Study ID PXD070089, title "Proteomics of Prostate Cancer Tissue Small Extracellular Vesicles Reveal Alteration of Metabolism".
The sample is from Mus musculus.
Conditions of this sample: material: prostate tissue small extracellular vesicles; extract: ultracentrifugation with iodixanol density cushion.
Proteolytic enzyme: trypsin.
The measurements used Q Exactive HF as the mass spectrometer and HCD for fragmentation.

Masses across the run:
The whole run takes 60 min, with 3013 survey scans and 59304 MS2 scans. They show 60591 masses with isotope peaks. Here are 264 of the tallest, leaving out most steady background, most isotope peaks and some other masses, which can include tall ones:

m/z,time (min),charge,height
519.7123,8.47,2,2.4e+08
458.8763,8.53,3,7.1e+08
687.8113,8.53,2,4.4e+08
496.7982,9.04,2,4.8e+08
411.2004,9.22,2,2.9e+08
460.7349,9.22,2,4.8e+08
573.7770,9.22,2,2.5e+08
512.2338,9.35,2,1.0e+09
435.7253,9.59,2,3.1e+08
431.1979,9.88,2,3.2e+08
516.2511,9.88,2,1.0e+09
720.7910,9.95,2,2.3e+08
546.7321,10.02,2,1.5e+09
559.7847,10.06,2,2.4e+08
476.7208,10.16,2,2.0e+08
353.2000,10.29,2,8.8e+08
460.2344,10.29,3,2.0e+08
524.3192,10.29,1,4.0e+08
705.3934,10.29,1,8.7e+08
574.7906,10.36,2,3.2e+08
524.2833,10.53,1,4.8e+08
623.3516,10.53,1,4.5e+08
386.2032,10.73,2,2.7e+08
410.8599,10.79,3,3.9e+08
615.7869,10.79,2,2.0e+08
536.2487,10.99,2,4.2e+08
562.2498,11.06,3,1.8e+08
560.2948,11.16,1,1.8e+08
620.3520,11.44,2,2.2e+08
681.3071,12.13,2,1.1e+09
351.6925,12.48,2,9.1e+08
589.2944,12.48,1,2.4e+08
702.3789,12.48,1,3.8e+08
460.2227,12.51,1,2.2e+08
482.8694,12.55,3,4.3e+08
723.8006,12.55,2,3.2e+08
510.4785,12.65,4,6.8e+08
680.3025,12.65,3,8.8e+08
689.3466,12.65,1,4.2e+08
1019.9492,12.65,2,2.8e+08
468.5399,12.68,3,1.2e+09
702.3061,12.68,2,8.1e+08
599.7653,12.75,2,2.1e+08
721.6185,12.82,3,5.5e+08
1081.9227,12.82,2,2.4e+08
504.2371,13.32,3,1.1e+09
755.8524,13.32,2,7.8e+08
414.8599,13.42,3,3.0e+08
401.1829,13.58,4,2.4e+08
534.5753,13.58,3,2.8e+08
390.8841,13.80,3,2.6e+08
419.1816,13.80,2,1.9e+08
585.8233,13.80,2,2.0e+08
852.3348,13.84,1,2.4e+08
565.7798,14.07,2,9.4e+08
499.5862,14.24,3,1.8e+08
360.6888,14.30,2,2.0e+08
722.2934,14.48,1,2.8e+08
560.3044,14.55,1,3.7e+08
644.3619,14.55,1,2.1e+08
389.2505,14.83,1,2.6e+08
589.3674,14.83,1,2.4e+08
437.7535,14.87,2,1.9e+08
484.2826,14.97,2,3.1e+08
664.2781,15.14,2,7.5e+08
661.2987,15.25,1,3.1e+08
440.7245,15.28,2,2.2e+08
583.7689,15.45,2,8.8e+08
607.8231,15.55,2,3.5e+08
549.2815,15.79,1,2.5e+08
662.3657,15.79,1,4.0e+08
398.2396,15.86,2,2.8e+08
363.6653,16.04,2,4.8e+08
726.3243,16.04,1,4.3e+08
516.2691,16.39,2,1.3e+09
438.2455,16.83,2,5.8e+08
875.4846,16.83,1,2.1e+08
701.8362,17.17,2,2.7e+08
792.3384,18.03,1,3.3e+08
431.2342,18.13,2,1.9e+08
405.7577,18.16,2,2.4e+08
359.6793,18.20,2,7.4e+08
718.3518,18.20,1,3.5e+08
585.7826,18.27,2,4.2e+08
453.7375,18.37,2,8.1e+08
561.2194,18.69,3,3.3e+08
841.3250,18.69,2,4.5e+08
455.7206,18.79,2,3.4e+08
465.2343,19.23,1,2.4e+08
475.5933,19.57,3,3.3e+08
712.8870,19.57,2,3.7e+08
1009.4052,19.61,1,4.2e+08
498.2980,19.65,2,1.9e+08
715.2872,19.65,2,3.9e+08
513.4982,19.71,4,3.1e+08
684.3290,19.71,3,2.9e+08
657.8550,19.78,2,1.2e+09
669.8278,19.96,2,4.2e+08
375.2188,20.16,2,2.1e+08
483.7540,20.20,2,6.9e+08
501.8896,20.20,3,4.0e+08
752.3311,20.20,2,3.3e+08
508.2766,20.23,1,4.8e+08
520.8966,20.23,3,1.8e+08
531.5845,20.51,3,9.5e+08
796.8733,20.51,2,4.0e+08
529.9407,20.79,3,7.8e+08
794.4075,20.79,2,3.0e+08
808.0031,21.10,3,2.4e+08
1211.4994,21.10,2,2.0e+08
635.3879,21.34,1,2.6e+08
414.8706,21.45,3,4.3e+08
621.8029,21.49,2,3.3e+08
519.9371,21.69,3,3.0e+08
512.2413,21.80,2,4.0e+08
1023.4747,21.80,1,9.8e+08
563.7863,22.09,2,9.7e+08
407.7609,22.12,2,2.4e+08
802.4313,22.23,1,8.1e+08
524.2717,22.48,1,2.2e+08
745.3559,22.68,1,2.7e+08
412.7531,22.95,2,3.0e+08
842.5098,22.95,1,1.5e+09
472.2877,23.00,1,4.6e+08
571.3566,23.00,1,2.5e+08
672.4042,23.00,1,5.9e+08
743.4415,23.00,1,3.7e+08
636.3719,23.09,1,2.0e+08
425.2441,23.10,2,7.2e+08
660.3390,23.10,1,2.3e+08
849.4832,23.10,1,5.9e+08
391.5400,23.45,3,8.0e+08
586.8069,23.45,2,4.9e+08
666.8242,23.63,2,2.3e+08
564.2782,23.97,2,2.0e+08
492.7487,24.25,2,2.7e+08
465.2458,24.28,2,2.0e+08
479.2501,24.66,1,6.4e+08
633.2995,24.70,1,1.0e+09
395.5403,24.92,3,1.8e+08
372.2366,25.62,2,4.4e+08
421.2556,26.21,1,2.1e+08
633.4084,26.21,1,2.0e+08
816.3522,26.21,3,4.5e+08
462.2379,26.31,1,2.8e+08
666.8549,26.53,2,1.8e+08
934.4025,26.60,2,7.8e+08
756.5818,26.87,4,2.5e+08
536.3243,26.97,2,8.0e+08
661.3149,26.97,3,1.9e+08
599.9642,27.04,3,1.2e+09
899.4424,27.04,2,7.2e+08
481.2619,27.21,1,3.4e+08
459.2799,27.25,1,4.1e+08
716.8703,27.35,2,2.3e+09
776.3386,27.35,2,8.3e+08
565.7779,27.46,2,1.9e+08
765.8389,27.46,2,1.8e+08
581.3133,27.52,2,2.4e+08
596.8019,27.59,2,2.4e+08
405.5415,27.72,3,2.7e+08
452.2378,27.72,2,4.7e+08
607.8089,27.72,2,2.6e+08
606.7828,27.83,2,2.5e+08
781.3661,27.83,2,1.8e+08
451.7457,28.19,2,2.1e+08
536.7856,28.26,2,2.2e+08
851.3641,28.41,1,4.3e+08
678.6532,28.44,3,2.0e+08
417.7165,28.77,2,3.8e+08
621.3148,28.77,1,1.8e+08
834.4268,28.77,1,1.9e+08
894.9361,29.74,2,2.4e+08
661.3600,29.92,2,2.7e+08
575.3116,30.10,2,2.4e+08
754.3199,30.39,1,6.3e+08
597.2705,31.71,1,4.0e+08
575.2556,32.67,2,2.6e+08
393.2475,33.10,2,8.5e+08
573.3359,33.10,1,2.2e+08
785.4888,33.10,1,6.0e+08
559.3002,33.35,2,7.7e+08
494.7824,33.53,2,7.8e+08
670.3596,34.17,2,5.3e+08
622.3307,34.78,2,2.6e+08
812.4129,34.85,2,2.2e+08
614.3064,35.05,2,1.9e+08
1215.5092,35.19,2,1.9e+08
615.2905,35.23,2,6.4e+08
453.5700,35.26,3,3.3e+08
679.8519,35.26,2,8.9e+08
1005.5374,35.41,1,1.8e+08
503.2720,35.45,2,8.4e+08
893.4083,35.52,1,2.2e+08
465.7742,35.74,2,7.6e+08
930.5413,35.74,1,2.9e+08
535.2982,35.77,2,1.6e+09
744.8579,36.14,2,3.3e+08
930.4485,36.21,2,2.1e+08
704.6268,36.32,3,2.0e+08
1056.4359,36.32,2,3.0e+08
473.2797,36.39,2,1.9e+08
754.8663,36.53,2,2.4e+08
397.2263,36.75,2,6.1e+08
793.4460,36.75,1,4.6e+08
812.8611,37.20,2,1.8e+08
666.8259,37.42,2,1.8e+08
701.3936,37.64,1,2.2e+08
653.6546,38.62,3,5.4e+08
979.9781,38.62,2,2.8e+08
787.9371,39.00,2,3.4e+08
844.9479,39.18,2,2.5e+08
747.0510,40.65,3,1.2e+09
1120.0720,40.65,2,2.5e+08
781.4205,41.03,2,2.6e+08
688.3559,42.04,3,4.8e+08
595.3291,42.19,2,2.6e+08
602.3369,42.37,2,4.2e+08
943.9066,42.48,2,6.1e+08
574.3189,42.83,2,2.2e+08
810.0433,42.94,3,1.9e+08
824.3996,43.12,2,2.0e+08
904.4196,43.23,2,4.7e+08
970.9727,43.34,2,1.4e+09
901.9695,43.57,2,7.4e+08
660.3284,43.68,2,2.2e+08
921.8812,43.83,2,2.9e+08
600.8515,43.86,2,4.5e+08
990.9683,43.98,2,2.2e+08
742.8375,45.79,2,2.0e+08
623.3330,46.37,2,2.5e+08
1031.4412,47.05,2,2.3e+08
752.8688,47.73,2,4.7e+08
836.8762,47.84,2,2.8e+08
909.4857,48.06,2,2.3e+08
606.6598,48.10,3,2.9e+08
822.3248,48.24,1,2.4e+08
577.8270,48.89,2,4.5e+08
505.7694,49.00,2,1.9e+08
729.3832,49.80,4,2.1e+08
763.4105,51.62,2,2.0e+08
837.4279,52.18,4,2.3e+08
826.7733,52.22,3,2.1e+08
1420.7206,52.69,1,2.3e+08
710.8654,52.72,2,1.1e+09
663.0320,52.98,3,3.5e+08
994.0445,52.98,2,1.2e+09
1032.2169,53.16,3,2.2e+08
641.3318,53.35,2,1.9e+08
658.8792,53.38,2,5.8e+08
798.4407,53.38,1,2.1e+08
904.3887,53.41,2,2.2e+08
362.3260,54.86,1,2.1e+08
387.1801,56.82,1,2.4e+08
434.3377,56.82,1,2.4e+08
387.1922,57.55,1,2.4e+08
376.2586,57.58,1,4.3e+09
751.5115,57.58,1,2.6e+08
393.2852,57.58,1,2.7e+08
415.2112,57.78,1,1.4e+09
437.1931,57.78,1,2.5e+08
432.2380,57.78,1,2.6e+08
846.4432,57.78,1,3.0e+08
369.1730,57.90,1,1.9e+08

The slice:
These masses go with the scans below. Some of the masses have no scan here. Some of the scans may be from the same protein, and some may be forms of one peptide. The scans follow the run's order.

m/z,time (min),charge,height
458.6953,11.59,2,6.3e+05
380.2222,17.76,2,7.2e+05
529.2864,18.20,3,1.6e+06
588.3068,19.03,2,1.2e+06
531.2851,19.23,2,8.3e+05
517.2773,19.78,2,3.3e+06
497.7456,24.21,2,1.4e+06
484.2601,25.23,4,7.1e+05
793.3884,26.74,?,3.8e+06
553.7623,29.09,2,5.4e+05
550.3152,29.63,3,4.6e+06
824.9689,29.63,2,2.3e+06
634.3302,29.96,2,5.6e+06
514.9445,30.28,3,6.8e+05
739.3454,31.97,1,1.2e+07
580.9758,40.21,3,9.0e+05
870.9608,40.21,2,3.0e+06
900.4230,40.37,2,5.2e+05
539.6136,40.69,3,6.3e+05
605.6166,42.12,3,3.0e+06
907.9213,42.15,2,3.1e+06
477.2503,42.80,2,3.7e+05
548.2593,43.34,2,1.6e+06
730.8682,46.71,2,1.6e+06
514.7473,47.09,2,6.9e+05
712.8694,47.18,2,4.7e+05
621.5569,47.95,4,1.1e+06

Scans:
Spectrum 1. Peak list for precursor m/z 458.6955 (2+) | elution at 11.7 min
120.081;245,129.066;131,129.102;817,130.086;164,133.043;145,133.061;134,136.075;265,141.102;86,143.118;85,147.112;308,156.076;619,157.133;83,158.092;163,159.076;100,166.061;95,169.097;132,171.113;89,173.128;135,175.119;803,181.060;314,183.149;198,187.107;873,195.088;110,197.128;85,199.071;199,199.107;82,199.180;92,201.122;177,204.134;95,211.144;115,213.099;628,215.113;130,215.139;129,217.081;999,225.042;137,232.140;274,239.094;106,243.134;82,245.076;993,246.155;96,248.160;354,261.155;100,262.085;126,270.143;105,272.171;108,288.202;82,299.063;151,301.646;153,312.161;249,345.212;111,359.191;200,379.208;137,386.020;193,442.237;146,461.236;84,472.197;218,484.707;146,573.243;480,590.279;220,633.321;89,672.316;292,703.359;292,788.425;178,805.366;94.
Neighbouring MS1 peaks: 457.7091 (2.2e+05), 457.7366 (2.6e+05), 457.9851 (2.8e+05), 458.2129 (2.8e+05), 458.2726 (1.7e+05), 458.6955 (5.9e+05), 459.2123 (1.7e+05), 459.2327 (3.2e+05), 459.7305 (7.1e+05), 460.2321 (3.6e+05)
Peak identities:
156.076 → y1 +H
213.099 → y2 +G
312.161 → y3 +V
472.197 → y4 +C(+57.02)
573.243 → y5 +T
672.316 → y6 +V
245.076 → b2 +DE
195.088 → y2-18
217.081 → a2
133.043 → imm. C(cam)
Proposed peptides:
- DEVTC(+57.02)VGH (very high)
Source protein: Xanthine dehydrogenase/oxidase (Xdh, Q00519)

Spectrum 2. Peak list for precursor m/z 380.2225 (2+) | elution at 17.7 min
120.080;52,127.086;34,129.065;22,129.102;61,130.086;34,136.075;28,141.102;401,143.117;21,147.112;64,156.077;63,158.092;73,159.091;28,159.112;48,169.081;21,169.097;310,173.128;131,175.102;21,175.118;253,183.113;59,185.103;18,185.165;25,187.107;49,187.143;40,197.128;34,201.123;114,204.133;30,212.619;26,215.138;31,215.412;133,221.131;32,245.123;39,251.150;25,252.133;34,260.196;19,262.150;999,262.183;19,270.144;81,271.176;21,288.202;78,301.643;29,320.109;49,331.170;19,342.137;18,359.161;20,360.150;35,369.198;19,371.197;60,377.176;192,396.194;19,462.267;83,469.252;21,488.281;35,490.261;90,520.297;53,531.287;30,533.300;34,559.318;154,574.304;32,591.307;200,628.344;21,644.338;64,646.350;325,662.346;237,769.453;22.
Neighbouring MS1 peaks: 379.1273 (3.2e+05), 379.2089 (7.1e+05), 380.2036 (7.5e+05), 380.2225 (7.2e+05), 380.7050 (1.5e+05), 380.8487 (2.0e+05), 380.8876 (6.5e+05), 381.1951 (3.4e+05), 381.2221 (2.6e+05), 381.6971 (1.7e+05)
Peak identities:
175.118 → y1 +R
288.202 → y2 +L
488.281 → y4 +AE
559.318 → y5 +A
646.350 → y6 +S
201.123 → b2 +IS
158.092 → y1-17
271.176 → y2-17
628.344 → y6-18
183.113 → b2-18
173.128 → a2
Proposed peptides:
- ISAAELR (low)
- ISVGDLR (low)
- LSPSSLR (very low)
Another sequence also explains some of the peaks.
Source protein: Calmodulin-1 (Calm1, P0DP26) (or a close relative), if the peptide is right

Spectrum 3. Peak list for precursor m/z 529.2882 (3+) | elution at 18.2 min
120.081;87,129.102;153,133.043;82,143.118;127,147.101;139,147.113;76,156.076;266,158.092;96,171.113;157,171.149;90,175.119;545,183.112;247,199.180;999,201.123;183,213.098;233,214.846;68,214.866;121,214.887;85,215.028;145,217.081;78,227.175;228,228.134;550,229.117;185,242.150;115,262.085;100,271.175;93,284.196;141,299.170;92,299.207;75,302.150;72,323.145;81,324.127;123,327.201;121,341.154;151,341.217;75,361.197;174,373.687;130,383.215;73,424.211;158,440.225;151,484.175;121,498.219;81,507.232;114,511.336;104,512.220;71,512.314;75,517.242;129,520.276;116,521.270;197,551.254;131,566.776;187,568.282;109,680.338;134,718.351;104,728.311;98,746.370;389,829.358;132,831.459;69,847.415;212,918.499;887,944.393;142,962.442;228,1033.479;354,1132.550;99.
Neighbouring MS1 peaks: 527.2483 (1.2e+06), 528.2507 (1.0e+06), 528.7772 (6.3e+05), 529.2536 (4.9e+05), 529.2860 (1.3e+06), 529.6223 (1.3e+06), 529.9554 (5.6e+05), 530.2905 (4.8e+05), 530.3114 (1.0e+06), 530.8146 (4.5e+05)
Peak identities:
175.119 → y1 +R
383.215 → y3 +AH
520.276 → y4 +H
746.370 → y6 +PE
373.687 → y6(2+)
847.415 → y7 +T
424.211 → y7(2+)
962.442 → y8 +D
1033.479 → y9 +A
517.242 → y9(2+)
1132.550 → y10 +V
566.776 → y10(2+)
680.338 → y13(2+) +GAV
227.175 → b2 +II
284.196 → b3 +G
158.092 → y1-17
199.180 → a2
228.134 → GAV internal
242.150 → IGA internal
327.201 → GAVV internal
341.217 → IGAV internal
Proposed peptides:
- IIGAVVADTPEHAHR (very high)
Source protein: Xanthine dehydrogenase/oxidase (Xdh, Q00519)

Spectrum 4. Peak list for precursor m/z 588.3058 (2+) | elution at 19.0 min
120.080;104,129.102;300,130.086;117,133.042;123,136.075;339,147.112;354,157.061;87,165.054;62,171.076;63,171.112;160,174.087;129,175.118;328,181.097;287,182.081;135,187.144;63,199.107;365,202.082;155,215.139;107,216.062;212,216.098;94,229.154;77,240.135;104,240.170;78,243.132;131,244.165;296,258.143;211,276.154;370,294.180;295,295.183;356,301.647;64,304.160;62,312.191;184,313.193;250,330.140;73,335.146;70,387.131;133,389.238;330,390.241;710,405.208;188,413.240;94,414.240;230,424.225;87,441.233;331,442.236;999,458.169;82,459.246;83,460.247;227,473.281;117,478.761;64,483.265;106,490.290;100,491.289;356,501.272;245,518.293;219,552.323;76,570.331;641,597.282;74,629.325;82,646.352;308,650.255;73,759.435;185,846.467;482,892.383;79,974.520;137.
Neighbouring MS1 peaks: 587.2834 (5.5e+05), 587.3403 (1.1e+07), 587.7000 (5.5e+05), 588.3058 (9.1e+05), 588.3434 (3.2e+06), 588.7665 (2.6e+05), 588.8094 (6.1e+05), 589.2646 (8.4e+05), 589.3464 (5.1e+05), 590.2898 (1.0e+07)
Peak identities:
175.118 → y1 +R
304.160 → y2 +E
405.208 → y3 +T
518.293 → y4 +L
646.352 → y5 +Q
759.435 → y6 +L
846.467 → y7 +S
974.520 → y8 +Q
202.082 → b2 +NS
330.140 → b3 +Q
629.325 → y5-17
478.761 → y8-18(2+)
174.087 → a2
Proposed peptides:
- NSQSLQLTER (very high)
Source protein: Cell adhesion molecule CEACAM1 (Ceacam1, P31809)

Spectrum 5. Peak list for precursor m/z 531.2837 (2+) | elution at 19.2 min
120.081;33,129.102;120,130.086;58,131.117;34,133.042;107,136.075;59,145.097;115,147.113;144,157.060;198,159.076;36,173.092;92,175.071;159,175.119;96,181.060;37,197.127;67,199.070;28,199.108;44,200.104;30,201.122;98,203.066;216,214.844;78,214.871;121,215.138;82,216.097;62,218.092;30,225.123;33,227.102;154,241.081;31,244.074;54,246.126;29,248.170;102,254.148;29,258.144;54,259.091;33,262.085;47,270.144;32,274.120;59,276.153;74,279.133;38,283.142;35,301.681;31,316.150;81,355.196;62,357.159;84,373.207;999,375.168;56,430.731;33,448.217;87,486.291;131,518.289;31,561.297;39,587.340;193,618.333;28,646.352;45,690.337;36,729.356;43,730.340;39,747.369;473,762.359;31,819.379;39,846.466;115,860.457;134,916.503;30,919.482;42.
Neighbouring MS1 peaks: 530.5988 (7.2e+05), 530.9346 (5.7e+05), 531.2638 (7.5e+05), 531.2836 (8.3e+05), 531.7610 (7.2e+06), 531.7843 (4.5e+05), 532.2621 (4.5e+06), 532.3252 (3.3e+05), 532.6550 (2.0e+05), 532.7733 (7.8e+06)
Peak identities:
175.119 → y1 +R
518.289 → y4 +LTE
646.352 → y5 +Q
846.466 → y7 +SL
216.097 → b2 +SQ
199.070 → b2-17
Proposed peptides:
- SQSLQLTER (low)
Source protein: Cell adhesion molecule CEACAM1 (Ceacam1, P31809), if the peptide is right

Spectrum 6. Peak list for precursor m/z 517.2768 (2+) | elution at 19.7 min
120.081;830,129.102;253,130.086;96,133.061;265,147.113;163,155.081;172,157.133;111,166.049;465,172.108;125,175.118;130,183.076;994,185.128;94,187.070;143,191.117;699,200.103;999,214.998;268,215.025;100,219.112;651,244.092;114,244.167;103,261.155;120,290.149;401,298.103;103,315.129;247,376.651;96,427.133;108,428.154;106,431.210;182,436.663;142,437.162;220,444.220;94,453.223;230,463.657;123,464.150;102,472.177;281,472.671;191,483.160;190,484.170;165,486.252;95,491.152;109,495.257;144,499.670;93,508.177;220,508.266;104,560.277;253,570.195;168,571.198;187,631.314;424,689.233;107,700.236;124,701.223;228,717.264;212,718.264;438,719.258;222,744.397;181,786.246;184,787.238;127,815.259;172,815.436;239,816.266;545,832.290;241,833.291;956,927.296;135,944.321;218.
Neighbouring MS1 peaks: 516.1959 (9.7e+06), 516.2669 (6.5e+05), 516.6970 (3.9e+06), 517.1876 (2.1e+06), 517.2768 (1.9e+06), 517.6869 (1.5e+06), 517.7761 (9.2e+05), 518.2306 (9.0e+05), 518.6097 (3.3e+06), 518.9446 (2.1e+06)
Peak identities:
147.113 → y1 +K
261.155 → y2 +N
560.277 → y5 +GNQ
631.314 → y6 +A
744.397 → y7 +L
815.436 → y8 +A
219.112 → b2 +AF
290.149 → b3 +A
129.102 → y1-18
130.086 → y1-17
191.117 → a2
508.266 → precursor-18(2+)
120.081 → imm. F
Proposed peptides:
- AFALAGNQNK (very high)
Source protein: Murinoglobulin-1 (Mug1, P28665)

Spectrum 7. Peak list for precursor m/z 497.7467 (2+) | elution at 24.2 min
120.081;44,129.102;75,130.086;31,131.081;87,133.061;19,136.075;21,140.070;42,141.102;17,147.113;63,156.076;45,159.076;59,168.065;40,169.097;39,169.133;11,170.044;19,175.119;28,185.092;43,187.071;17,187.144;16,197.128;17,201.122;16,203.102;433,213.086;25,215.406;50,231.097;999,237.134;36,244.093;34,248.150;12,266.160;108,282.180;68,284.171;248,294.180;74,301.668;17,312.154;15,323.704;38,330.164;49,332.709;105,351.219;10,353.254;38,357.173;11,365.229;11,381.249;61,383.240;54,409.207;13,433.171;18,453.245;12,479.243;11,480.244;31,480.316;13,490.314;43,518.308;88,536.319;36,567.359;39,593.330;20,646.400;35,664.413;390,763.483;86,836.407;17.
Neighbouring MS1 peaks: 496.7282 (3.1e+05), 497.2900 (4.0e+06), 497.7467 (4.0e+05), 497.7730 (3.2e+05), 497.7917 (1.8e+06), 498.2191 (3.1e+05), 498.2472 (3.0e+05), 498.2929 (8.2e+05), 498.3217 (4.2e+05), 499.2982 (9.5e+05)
Peak identities:
147.113 → y1 +K
294.180 → y2 +F
409.207 → y3 +D
480.244 → y4 +A
593.330 → y5 +I
836.407 → y7 +DQ
159.076 → b2 +SA
129.102 → y1-18
130.086 → y1-17
131.081 → a2
120.081 → imm. F
Proposed peptides:
- SADQIADFK (high)
Source protein: Isoform MLC3 of Myosin light chain 1/3, skeletal muscle isoform (Myl1, P05977-2) (or a close relative)

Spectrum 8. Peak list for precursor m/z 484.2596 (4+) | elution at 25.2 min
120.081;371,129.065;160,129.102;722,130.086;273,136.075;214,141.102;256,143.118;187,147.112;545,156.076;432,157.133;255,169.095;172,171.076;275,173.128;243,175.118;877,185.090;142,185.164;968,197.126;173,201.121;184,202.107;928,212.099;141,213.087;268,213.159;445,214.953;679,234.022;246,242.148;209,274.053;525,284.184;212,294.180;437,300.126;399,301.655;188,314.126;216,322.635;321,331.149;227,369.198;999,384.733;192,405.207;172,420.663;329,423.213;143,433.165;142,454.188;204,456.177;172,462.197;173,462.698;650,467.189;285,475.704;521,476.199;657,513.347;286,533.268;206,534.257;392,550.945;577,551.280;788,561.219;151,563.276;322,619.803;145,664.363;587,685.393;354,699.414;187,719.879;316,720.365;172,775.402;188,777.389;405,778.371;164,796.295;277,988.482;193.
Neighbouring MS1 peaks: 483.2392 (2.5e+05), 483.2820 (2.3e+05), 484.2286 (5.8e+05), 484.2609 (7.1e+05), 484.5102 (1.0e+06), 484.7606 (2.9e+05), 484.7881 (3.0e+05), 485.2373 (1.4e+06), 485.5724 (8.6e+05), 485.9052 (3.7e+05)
Peak identities:
175.118 → y1 +R
513.347 → y4 +PIK
699.414 → y6 +GE
988.482 → y8 +C(+57.02)E
563.276 → y9(2+) +H
719.879 → y12(2+) +TVI
777.389 → y13(2+) +D
550.945 → y14(3+) +P
213.159 → b2 +IV
185.164 → a2
551.280 → y14(3+) 13C
Proposed peptides:
- IVAPDTVIHC(+57.02)EGEPIKR (very high)
Source protein: Transitional endoplasmic reticulum ATPase (Vcp, Q01853)

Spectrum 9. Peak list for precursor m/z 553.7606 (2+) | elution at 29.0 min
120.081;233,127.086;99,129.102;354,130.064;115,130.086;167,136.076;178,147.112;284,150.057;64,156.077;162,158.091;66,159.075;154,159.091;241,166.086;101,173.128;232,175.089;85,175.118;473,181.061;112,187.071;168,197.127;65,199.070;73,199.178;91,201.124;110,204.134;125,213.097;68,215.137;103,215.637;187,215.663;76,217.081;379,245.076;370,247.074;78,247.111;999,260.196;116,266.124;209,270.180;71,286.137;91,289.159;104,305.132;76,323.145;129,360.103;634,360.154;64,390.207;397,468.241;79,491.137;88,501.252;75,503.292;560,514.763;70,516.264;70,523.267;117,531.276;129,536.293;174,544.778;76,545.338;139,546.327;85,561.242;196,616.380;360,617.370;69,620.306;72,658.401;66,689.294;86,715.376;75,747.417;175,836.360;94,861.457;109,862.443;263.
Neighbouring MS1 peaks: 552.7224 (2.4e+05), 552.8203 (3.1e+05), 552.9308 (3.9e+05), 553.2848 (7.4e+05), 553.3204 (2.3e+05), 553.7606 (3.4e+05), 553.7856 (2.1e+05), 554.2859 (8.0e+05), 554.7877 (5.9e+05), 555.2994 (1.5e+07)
Peak identities:
175.118 → y1 +R
289.159 → y3 +GG
390.207 → y4 +T
503.292 → y5 +I
616.380 → y6 +L
747.417 → y7 +M
862.443 → y8 +D
245.076 → b2 +DE
360.103 → b3 +D
158.091 → y1-17
217.081 → a2
Proposed peptides:
- DEDMLITGGR (very high)
Source protein: Xanthine dehydrogenase/oxidase (Xdh, Q00519)

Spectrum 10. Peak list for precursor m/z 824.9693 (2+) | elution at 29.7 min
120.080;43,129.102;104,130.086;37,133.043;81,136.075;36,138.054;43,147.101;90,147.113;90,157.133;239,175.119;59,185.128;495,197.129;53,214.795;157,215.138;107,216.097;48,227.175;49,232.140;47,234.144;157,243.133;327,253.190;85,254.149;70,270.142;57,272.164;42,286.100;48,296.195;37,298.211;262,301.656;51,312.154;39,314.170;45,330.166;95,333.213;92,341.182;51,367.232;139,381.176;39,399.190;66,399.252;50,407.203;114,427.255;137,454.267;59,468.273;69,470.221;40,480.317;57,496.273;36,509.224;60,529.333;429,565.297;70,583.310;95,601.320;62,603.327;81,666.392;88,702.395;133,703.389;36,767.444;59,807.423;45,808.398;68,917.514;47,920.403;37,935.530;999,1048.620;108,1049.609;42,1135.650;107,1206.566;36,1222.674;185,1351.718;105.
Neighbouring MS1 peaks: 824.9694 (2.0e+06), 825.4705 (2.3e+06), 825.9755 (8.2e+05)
Peak identities:
147.113 → y1 +K
234.144 → y2 +S
333.213 → y3 +V
529.333 → y5 +PV
666.392 → y6 +H
767.444 → y7 +T
935.530 → y9 +PA
468.273 → y9(2+)
1048.620 → y10 +L
1135.650 → y11 +S
1222.674 → y12 +S
1351.718 → y13 +E
185.128 → b2 +AL
298.211 → b3 +L
427.255 → b4 +E
601.320 → b6 +SS
129.102 → y1-18
130.086 → y1-17
917.514 → y9-18
603.327 → y12-17(2+)
496.273 → b5-18
583.310 → b6-18
157.133 → a2
197.129 → PV internal
215.138 → LE-28 internal
227.175 → LL internal
243.133 → LE internal
270.142 → PAT internal
296.195 → PVV internal
312.154 → LES-18 internal
330.166 → LES internal
407.203 → PATH internal
Proposed peptides:
- ALLESSLPATHPVVSK (very high)
Source protein: Murinoglobulin-1 (Mug1, P28665)

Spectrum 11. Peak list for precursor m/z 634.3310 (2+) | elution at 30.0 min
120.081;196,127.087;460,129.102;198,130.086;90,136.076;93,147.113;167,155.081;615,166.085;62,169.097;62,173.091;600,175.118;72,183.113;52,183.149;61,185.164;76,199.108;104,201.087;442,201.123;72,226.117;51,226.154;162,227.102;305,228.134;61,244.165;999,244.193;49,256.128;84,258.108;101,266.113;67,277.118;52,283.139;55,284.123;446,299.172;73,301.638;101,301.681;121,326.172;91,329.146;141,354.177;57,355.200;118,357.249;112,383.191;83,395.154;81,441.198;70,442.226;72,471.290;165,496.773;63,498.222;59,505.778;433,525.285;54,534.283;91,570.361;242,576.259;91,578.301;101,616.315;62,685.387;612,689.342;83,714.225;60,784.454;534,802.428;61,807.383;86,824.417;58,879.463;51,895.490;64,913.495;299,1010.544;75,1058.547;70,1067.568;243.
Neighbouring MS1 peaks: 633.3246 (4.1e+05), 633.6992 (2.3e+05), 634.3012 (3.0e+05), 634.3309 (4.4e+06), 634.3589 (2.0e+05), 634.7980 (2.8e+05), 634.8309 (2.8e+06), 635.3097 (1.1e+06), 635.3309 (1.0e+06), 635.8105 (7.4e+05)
Peak identities:
147.113 → y1 +K
244.165 → y2 +P
357.249 → y3 +L
471.290 → y4 +N
570.361 → y5 +V
685.387 → y6 +D
784.454 → y7 +V
913.495 → y8 +E
1010.544 → y9 +P
505.778 → y9(2+)
1067.568 → y10 +G
534.283 → y10(2+)
201.087 → b2 +AE
258.108 → b3 +G
129.102 → y1-18
130.086 → y1-17
226.154 → y2-18
895.490 → y8-18
496.773 → y9-18(2+)
525.285 → y10-18(2+)
173.091 → a2
127.087 → GP-28 internal
155.081 → GP internal
199.108 → PE-28 internal
227.102 → PE internal
228.134 → NL internal
266.113 → EGP-18 internal
284.123 → EGP internal
326.172 → PEV internal
329.146 → DVN internal
383.191 → GPEV internal
441.198 → PEVD internal
442.226 → DVNL internal
Proposed peptides:
- AEGPEVDVNLPK (very high)
Source protein: AHNAK nucleoprotein (Ahnak, E9Q616)
Probable co-eluting peptide: LPANALLGEENK (2+), giving y5 576.259, y6 689.342, y7 802.428, y10 1058.547

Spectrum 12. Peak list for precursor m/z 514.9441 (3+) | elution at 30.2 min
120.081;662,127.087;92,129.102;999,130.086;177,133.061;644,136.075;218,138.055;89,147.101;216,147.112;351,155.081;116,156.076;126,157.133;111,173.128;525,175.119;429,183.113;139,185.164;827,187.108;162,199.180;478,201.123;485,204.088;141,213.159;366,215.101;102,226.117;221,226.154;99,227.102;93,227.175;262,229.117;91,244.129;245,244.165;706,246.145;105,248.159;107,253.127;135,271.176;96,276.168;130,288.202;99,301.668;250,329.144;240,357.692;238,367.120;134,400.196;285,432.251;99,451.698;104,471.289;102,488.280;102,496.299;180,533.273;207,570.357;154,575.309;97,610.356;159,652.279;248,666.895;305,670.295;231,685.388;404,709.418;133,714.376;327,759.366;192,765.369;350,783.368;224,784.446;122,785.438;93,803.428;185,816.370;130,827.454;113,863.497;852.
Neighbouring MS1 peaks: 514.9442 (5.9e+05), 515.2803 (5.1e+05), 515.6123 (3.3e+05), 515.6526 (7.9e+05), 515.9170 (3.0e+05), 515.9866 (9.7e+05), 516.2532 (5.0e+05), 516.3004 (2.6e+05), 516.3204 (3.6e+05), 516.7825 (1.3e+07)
Against scan 11, this peptide measures about 275.16 Da heavier. Recurring here: that scan's y1, y2, y4, y5, y6 and y7. Moved by the same mass: that scan's b3 to 533.273 (b5 here).
Peak identities:
147.112 → y1 +K
244.165 → y2 +P
471.289 → y4 +NL
570.357 → y5 +V
685.388 → y6 +D
784.446 → y7 +V
276.168 → b2 +FK
533.273 → b5 +AEG
759.366 → b7 +PE
129.102 → y1-18
130.086 → y1-17
226.154 → y2-18
120.081 → imm. F
Proposed peptides:
- FKAEGPEVDVNLPK (very high)
Source protein: AHNAK nucleoprotein (Ahnak, E9Q616)

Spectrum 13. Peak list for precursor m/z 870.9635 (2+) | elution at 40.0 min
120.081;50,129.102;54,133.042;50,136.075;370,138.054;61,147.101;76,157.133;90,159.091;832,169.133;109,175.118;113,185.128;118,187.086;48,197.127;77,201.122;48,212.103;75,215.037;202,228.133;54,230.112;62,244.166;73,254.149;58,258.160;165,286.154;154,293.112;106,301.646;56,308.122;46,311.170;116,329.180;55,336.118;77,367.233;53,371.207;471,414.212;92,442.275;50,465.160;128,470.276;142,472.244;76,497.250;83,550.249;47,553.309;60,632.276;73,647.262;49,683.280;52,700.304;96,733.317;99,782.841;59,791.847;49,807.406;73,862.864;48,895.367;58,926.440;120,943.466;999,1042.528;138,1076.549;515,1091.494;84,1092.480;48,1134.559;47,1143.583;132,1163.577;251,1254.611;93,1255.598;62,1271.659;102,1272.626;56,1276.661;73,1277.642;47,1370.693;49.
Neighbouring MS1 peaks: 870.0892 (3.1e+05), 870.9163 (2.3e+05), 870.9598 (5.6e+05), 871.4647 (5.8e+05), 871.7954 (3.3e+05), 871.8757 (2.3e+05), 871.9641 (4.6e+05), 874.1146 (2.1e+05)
Peak identities:
244.166 → y2 +PK
472.244 → y4 +NN
632.276 → y5 +C(+57.02)
733.317 → y6 +T
943.466 → y8 +PL
1042.528 → y9 +V
1143.583 → y10 +T
1271.659 → y11 +Q
1370.693 → y12 +V
185.128 → b2 +AI
371.207 → b3 +W
470.276 → b4 +V
129.102 → y1-18
926.440 → y8-17
1254.611 → y11-17
157.133 → a2
169.133 → VP-28 internal
197.127 → VP internal
201.122 → TV internal
212.103 → NP internal
228.133 → VQ internal
230.112 → QT internal
258.160 → WV-28 internal
286.154 → WV internal
311.170 → VQT-18 internal
329.180 → VQT internal
414.212 → WVQ internal
700.304 → PLTC(+57.02)NN internal
133.042 → imm. C(cam)
159.091 → imm. W
Proposed peptides:
- AIWVQTVPLTC(+57.02)NNPK (very high)
Source protein: Murinoglobulin-1 (Mug1, P28665)

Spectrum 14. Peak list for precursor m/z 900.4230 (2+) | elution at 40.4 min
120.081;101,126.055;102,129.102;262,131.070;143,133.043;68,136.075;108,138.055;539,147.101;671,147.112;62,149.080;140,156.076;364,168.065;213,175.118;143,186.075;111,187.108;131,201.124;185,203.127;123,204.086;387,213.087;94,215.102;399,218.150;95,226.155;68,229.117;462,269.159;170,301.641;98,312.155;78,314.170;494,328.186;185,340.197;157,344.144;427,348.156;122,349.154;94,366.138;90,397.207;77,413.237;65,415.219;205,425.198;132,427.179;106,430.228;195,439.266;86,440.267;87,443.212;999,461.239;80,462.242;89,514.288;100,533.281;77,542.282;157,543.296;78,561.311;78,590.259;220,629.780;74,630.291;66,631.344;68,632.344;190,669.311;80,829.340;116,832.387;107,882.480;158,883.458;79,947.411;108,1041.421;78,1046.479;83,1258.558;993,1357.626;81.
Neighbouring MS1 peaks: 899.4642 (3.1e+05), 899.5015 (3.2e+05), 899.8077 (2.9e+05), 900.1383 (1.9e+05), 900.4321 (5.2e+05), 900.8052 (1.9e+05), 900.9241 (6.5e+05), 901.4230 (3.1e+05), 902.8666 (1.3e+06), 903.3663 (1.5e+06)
Peak identities:
147.112 → y1 +K
218.150 → y2 +A
430.228 → y4 +PD
590.259 → y5 +C(+57.02)
832.387 → y7 +LE
947.411 → y8 +D
1046.479 → y9 +V
1258.558 → y11 +PD
629.780 → y11(2+)
1357.626 → y12 +V
215.102 → b2 +VD
314.170 → b3 +V
443.212 → b4 +E
542.282 → b5 +V
129.102 → y1-18
201.124 → y2-17
425.198 → b4-18
187.108 → a2
415.219 → a4
514.288 → a5
312.155 → VPD internal
328.186 → VEV internal
344.144 → DVE internal
427.179 → PDVD internal
669.311 → PDVDLE internal
133.043 → imm. C(cam)
Proposed peptides:
- VDVEVPDVDLEC(+57.02)PDAK (very high)
Source protein: AHNAK nucleoprotein (Ahnak, E9Q616)

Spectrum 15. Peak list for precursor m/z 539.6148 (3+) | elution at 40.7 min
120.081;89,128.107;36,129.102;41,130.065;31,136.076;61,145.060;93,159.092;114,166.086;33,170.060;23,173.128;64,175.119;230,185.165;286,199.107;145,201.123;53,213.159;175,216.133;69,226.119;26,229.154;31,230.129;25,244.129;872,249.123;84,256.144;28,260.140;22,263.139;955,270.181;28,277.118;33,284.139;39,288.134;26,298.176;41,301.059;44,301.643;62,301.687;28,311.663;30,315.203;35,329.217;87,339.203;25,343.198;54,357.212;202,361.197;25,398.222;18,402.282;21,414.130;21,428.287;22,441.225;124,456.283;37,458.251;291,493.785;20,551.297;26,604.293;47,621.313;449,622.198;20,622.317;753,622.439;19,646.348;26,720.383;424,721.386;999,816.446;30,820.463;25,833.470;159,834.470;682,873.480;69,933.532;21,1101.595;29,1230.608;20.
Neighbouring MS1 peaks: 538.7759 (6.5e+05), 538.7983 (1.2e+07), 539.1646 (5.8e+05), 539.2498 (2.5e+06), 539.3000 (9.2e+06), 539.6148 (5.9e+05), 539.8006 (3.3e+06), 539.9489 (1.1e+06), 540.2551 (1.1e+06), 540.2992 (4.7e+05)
Peak identities:
175.119 → y1 +R
402.282 → y3 +VK
646.348 → y5 +ED
816.446 → y7 +GL
873.480 → y8 +G
493.785 → y9(2+) +I
1101.595 → y10 +D
551.297 → y10(2+)
201.123 → b2 +VT
173.128 → a2
159.092 → imm. W
Proposed peptides:
- VTWEDIGGLEDVKR (high)
Source protein: Transitional endoplasmic reticulum ATPase (Vcp, Q01853)

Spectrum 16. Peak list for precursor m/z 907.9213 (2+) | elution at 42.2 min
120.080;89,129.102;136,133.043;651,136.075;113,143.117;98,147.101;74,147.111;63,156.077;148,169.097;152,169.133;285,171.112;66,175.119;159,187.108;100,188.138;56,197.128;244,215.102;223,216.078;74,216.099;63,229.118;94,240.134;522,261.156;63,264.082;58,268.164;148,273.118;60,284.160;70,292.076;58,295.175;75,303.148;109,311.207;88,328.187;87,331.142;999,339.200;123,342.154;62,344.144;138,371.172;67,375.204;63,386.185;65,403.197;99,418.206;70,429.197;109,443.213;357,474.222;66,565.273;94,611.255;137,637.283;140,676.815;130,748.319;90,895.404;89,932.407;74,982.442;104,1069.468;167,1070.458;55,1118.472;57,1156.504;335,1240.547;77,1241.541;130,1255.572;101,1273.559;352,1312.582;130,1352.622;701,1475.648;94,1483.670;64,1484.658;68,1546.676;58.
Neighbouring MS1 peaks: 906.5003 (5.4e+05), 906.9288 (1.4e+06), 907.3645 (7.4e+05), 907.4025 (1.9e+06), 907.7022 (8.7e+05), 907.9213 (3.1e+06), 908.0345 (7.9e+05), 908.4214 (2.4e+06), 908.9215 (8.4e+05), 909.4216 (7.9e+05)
Peak identities:
156.077 → y1 +H
342.154 → y2 +W
611.255 → y5 +GPD
748.319 → y6 +H
1273.559 → y11
637.283 → y11(2+)
215.102 → b2 +VD
328.187 → b3 +I
443.213 → b4 +D
187.108 → a2
Proposed peptides:
- VDIDVPDVDVHGPDWH (very high)
Source protein: AHNAK nucleoprotein (Ahnak, E9Q616)

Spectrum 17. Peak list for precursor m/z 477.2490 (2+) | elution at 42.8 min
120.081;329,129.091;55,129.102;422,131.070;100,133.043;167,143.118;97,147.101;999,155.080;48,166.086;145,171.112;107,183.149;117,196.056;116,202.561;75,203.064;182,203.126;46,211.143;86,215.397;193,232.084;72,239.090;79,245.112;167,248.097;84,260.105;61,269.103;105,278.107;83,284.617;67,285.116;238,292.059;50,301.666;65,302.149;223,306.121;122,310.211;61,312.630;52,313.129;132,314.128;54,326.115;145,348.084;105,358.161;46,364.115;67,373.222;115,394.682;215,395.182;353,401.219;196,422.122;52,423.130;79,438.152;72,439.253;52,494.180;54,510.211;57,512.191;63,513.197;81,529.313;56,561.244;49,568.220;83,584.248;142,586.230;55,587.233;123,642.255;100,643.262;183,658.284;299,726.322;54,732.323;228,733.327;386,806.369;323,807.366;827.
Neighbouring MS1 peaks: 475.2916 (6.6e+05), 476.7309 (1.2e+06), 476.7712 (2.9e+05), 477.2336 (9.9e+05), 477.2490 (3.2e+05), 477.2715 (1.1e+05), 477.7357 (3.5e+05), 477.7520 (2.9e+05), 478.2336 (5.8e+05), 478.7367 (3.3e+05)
Peak identities:
166.086 → y1 +F
326.115 → y2 +C(+57.02)
726.322 → y6
529.313 → b5
211.143 → b2-17
120.081 → imm. F
133.043 → imm. C(cam)
Proposed peptides:
- KVPGFVC(+57.02)F (moderate)
Source protein: Xanthine dehydrogenase/oxidase (Xdh, Q00519), if the peptide is right

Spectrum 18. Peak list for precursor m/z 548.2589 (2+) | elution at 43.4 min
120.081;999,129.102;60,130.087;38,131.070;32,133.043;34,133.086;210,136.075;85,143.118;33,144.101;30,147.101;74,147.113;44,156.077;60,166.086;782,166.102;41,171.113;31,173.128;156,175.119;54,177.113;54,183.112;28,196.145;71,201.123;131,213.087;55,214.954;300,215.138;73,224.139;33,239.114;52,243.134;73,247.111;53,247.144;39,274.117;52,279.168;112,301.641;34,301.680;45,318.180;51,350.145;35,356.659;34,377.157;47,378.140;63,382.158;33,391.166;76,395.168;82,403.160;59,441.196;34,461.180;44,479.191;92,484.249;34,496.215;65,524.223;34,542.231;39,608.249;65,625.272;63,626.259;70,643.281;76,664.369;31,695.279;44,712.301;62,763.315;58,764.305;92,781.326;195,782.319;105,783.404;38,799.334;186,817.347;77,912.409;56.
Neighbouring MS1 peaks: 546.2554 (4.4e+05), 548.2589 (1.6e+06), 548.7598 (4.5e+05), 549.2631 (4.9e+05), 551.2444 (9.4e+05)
Peak identities:
166.086 → y1 +F
279.168 → y2 +L
395.168 → b3 +QEH
496.215 → b4 +T
643.281 → b5 +F
817.347 → b7 +SS
377.157 → b3-18
378.140 → b3-17
479.191 → b4-17
625.272 → b5-18
626.259 → b5-17
712.301 → b6-18
356.659 → b6-18(2+)
799.334 → b7-18
173.128 → SL-28 internal
183.112 → SL-18 internal
201.123 → SL internal
239.114 → HT internal
120.081 → imm. F
Proposed peptides:
- QEHTFSSLF (very high)
Source protein: Murinoglobulin-1 (Mug1, P28665)

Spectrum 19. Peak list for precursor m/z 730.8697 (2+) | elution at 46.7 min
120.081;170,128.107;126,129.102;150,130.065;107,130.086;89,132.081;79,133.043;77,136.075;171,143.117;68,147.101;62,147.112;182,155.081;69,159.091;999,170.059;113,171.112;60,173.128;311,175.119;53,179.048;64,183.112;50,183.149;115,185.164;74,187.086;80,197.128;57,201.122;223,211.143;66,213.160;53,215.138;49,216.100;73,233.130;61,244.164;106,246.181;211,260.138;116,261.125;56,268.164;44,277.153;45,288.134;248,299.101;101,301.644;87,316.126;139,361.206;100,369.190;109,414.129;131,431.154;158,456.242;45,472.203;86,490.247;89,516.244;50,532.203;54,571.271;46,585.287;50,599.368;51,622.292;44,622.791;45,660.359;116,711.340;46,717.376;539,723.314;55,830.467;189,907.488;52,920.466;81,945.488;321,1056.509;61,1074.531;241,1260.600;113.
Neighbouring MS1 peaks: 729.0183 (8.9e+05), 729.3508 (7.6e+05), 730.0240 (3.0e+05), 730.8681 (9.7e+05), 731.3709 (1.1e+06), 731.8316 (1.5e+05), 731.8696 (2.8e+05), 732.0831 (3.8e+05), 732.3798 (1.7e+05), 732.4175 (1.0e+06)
Compared with scan 15, the neutral mass is about 156.10 Da lighter. Recurring here: scan 15's b2. Shifted by that mass: scan 15's y3 to 246.181 (y2 here), y5 to 490.247 (y4 here), y7 to 660.359 (y6 here), y8 to 717.376 (y7 here), y10 to 945.488 (y9 here).
Peak identities:
147.112 → y1 +K
246.181 → y2 +V
361.206 → y3 +D
490.247 → y4 +E
660.359 → y6 +GL
717.376 → y7 +G
830.467 → y8 +I
945.488 → y9 +D
1074.531 → y10 +E
1260.600 → y11 +W
201.122 → b2 +VT
516.244 → b4 +WE
129.102 → y1-18
130.086 → y1-17
1056.509 → y10-18
622.292 → y11-17(2+)
183.112 → b2-18
369.190 → b3-18
173.128 → a2
143.117 → IG-28 internal
171.112 → IG internal
260.138 → TW-28 internal
288.134 → TW internal
316.126 → WE internal
431.154 → WED internal
532.203 → TWED internal
159.091 → imm. W
622.791 → y11-17(2+) 13C
Proposed peptides:
- VTWEDIGGLEDVK (very high)
Source protein: Transitional endoplasmic reticulum ATPase (Vcp, Q01853)

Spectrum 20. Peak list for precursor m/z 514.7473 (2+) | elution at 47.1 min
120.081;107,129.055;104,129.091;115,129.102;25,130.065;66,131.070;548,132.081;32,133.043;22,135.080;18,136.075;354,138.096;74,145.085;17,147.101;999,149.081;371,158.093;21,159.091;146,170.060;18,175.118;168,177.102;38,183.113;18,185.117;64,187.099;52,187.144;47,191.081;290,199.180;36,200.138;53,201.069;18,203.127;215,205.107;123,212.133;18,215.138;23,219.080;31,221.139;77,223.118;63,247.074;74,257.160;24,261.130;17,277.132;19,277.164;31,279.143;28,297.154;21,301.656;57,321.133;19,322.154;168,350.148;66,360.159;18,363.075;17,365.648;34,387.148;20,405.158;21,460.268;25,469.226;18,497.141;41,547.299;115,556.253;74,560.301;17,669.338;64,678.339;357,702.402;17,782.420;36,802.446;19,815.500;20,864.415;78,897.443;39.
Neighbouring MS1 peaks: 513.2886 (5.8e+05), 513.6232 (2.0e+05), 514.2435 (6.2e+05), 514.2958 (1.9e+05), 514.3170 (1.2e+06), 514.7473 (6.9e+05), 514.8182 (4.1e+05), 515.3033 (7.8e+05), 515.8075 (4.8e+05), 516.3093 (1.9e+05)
Peak identities:
175.118 → y1 +R
469.226 → y3 +YM
556.253 → y4 +S
669.338 → y5 +L
782.420 → y6 +I
897.443 → y7 +D
247.074 → b2 +MD
360.159 → b3 +I
158.093 → y1-17
219.080 → a2
136.075 → imm. Y
Proposed peptides:
- MDILSYMR (high)
Source protein: Glutathione peroxidase 3 (Gpx3, P46412)
Probable co-eluting peptide: YWMSWVR (2+), giving b2 350.148, y3 460.268, y4 547.299, y5 678.339, y6 864.415

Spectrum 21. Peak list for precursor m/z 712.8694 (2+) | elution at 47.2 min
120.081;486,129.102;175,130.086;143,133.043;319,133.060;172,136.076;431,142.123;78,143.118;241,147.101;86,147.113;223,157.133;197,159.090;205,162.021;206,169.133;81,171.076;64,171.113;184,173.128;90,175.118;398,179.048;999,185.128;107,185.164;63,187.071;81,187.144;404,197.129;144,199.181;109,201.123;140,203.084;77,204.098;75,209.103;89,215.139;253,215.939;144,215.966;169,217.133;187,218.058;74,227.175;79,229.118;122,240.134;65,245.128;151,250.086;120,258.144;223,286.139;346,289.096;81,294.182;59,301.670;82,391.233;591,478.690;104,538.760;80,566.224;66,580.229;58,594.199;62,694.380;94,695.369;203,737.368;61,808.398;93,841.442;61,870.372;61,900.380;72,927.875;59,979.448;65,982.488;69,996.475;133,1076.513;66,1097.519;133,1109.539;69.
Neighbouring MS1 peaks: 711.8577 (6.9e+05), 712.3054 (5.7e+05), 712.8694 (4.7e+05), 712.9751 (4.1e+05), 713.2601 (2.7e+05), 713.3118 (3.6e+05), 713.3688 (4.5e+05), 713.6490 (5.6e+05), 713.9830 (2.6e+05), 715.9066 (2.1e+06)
Peak identities:
147.113 → y1 +K
294.182 → y2 +F
391.233 → y3 +P
982.488 → y8
1097.519 → y9 +D
215.139 → b2 +LT
129.102 → y1-18
130.086 → y1-17
197.129 → b2-18
187.144 → a2
286.139 → IDG internal
120.081 → imm. F
136.076 → imm. Y
Proposed peptides:
- LTIDGEEYIPFK (very high)
Source protein: Glutathione peroxidase 3 (Gpx3, P46412)

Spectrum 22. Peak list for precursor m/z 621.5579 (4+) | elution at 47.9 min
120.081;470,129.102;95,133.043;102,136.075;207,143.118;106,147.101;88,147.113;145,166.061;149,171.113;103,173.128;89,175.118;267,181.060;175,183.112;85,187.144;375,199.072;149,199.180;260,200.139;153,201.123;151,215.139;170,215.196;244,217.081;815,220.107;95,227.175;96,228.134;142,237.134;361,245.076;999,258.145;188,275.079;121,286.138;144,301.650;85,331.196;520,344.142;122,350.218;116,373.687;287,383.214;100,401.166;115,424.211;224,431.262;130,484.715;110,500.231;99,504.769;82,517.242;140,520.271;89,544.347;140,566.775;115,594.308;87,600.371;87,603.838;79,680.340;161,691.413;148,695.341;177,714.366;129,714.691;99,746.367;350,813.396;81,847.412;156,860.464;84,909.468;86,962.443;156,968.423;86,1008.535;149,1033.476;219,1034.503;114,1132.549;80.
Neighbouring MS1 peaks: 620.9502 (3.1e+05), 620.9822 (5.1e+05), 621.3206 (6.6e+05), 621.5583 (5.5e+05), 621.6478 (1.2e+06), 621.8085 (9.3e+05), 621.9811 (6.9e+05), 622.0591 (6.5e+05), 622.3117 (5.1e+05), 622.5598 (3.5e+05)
Compared with scan 3, this peptide measures about 897.36 Da heavier. Recurring here: that scan's y7, y7(2+), y8, y9, y9(2+), y10, y10(2+) and y13(2+).
Peak identities:
175.118 → y1 +R
383.214 → y3 +AH
520.271 → y4 +H
746.367 → y6 +PE
373.687 → y6(2+)
847.412 → y7 +T
424.211 → y7(2+)
962.443 → y8 +D
1033.476 → y9 +A
517.242 → y9(2+)
1132.549 → y10 +V
566.775 → y10(2+)
680.340 → y13(2+) +GAV
245.076 → b2 +DE
344.142 → b3 +V
217.081 → a2
228.134 → GAV internal
286.138 → VAD internal
133.043 → imm. C(cam)
Proposed peptides:
- DEVTC(+57.02)VGHIIGAVVADTPEHAHR (very high)
Source protein: Xanthine dehydrogenase/oxidase (Xdh, Q00519)

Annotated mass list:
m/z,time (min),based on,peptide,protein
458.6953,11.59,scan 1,DEVTC(+57.02)VGH,Xdh
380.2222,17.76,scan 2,ISAAELR (uncertain),"Calm1 (or a close relative), if the peptide is right"
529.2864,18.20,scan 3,IIGAVVADTPEHAHR,Xdh
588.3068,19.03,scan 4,NSQSLQLTER,Ceacam1
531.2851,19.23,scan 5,SQSLQLTER (only a guess),"Ceacam1, if the peptide is right"
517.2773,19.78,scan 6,AFALAGNQNK,Mug1
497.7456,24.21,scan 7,SADQIADFK,Myl1 (or a close relative)
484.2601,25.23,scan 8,IVAPDTVIHC(+57.02)EGEPIKR,Vcp
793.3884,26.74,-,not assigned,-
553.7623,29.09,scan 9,DEDMLITGGR,Xdh
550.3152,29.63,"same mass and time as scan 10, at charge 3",ALLESSLPATHPVVSK,Mug1
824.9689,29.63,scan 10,ALLESSLPATHPVVSK,Mug1
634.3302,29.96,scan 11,AEGPEVDVNLPK,Ahnak
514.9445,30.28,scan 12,FKAEGPEVDVNLPK,Ahnak
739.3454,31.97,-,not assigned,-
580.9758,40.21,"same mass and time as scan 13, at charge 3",AIWVQTVPLTC(+57.02)NNPK,Mug1
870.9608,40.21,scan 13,AIWVQTVPLTC(+57.02)NNPK,Mug1
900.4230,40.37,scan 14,VDVEVPDVDLEC(+57.02)PDAK,Ahnak
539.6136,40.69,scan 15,VTWEDIGGLEDVKR,Vcp
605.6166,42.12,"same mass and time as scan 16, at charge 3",VDIDVPDVDVHGPDWH,Ahnak
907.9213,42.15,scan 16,VDIDVPDVDVHGPDWH,Ahnak
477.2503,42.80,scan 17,KVPGFVC(+57.02)F (uncertain),"Xdh, if the peptide is right"
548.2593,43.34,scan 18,QEHTFSSLF,Mug1
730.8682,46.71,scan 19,VTWEDIGGLEDVK,Vcp
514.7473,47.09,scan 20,MDILSYMR,Gpx3
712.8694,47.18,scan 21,LTIDGEEYIPFK,Gpx3
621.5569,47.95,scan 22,DEVTC(+57.02)VGHIIGAVVADTPEHAHR,Xdh

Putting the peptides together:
- Scans 1, 3, 9 and 22: 4 peptides of Xanthine dehydrogenase/oxidase (Xdh, Q00519). These scans cover residues 661-683 and 833-842 of its 1335 residues. Scan 17 may belong here too.
- Scans 6, 10, 13 and 18: 4 peptides of Murinoglobulin-1 (Mug1, P28665). These scans cover residues 914-922, 1110-1125, 1155-1164 and 1344-1358 of its 1476 residues.
- Scans 8, 15 and 19: 3 peptides of Transitional endoplasmic reticulum ATPase (Vcp, Q01853). These scans cover residues 175-191 and 474-487 of its 806 residues.
- Scans 11, 12, 14 and 16: 4 peptides of AHNAK nucleoprotein (Ahnak, E9Q616). These scans cover residues 761-774, 2001-2016 and 2606-2621 of its 5656 residues.
- Scans 20 and 21: 2 peptides of Glutathione peroxidase 3 (Gpx3, P46412). These scans cover residues 46-57 and 209-216 of its 226 residues.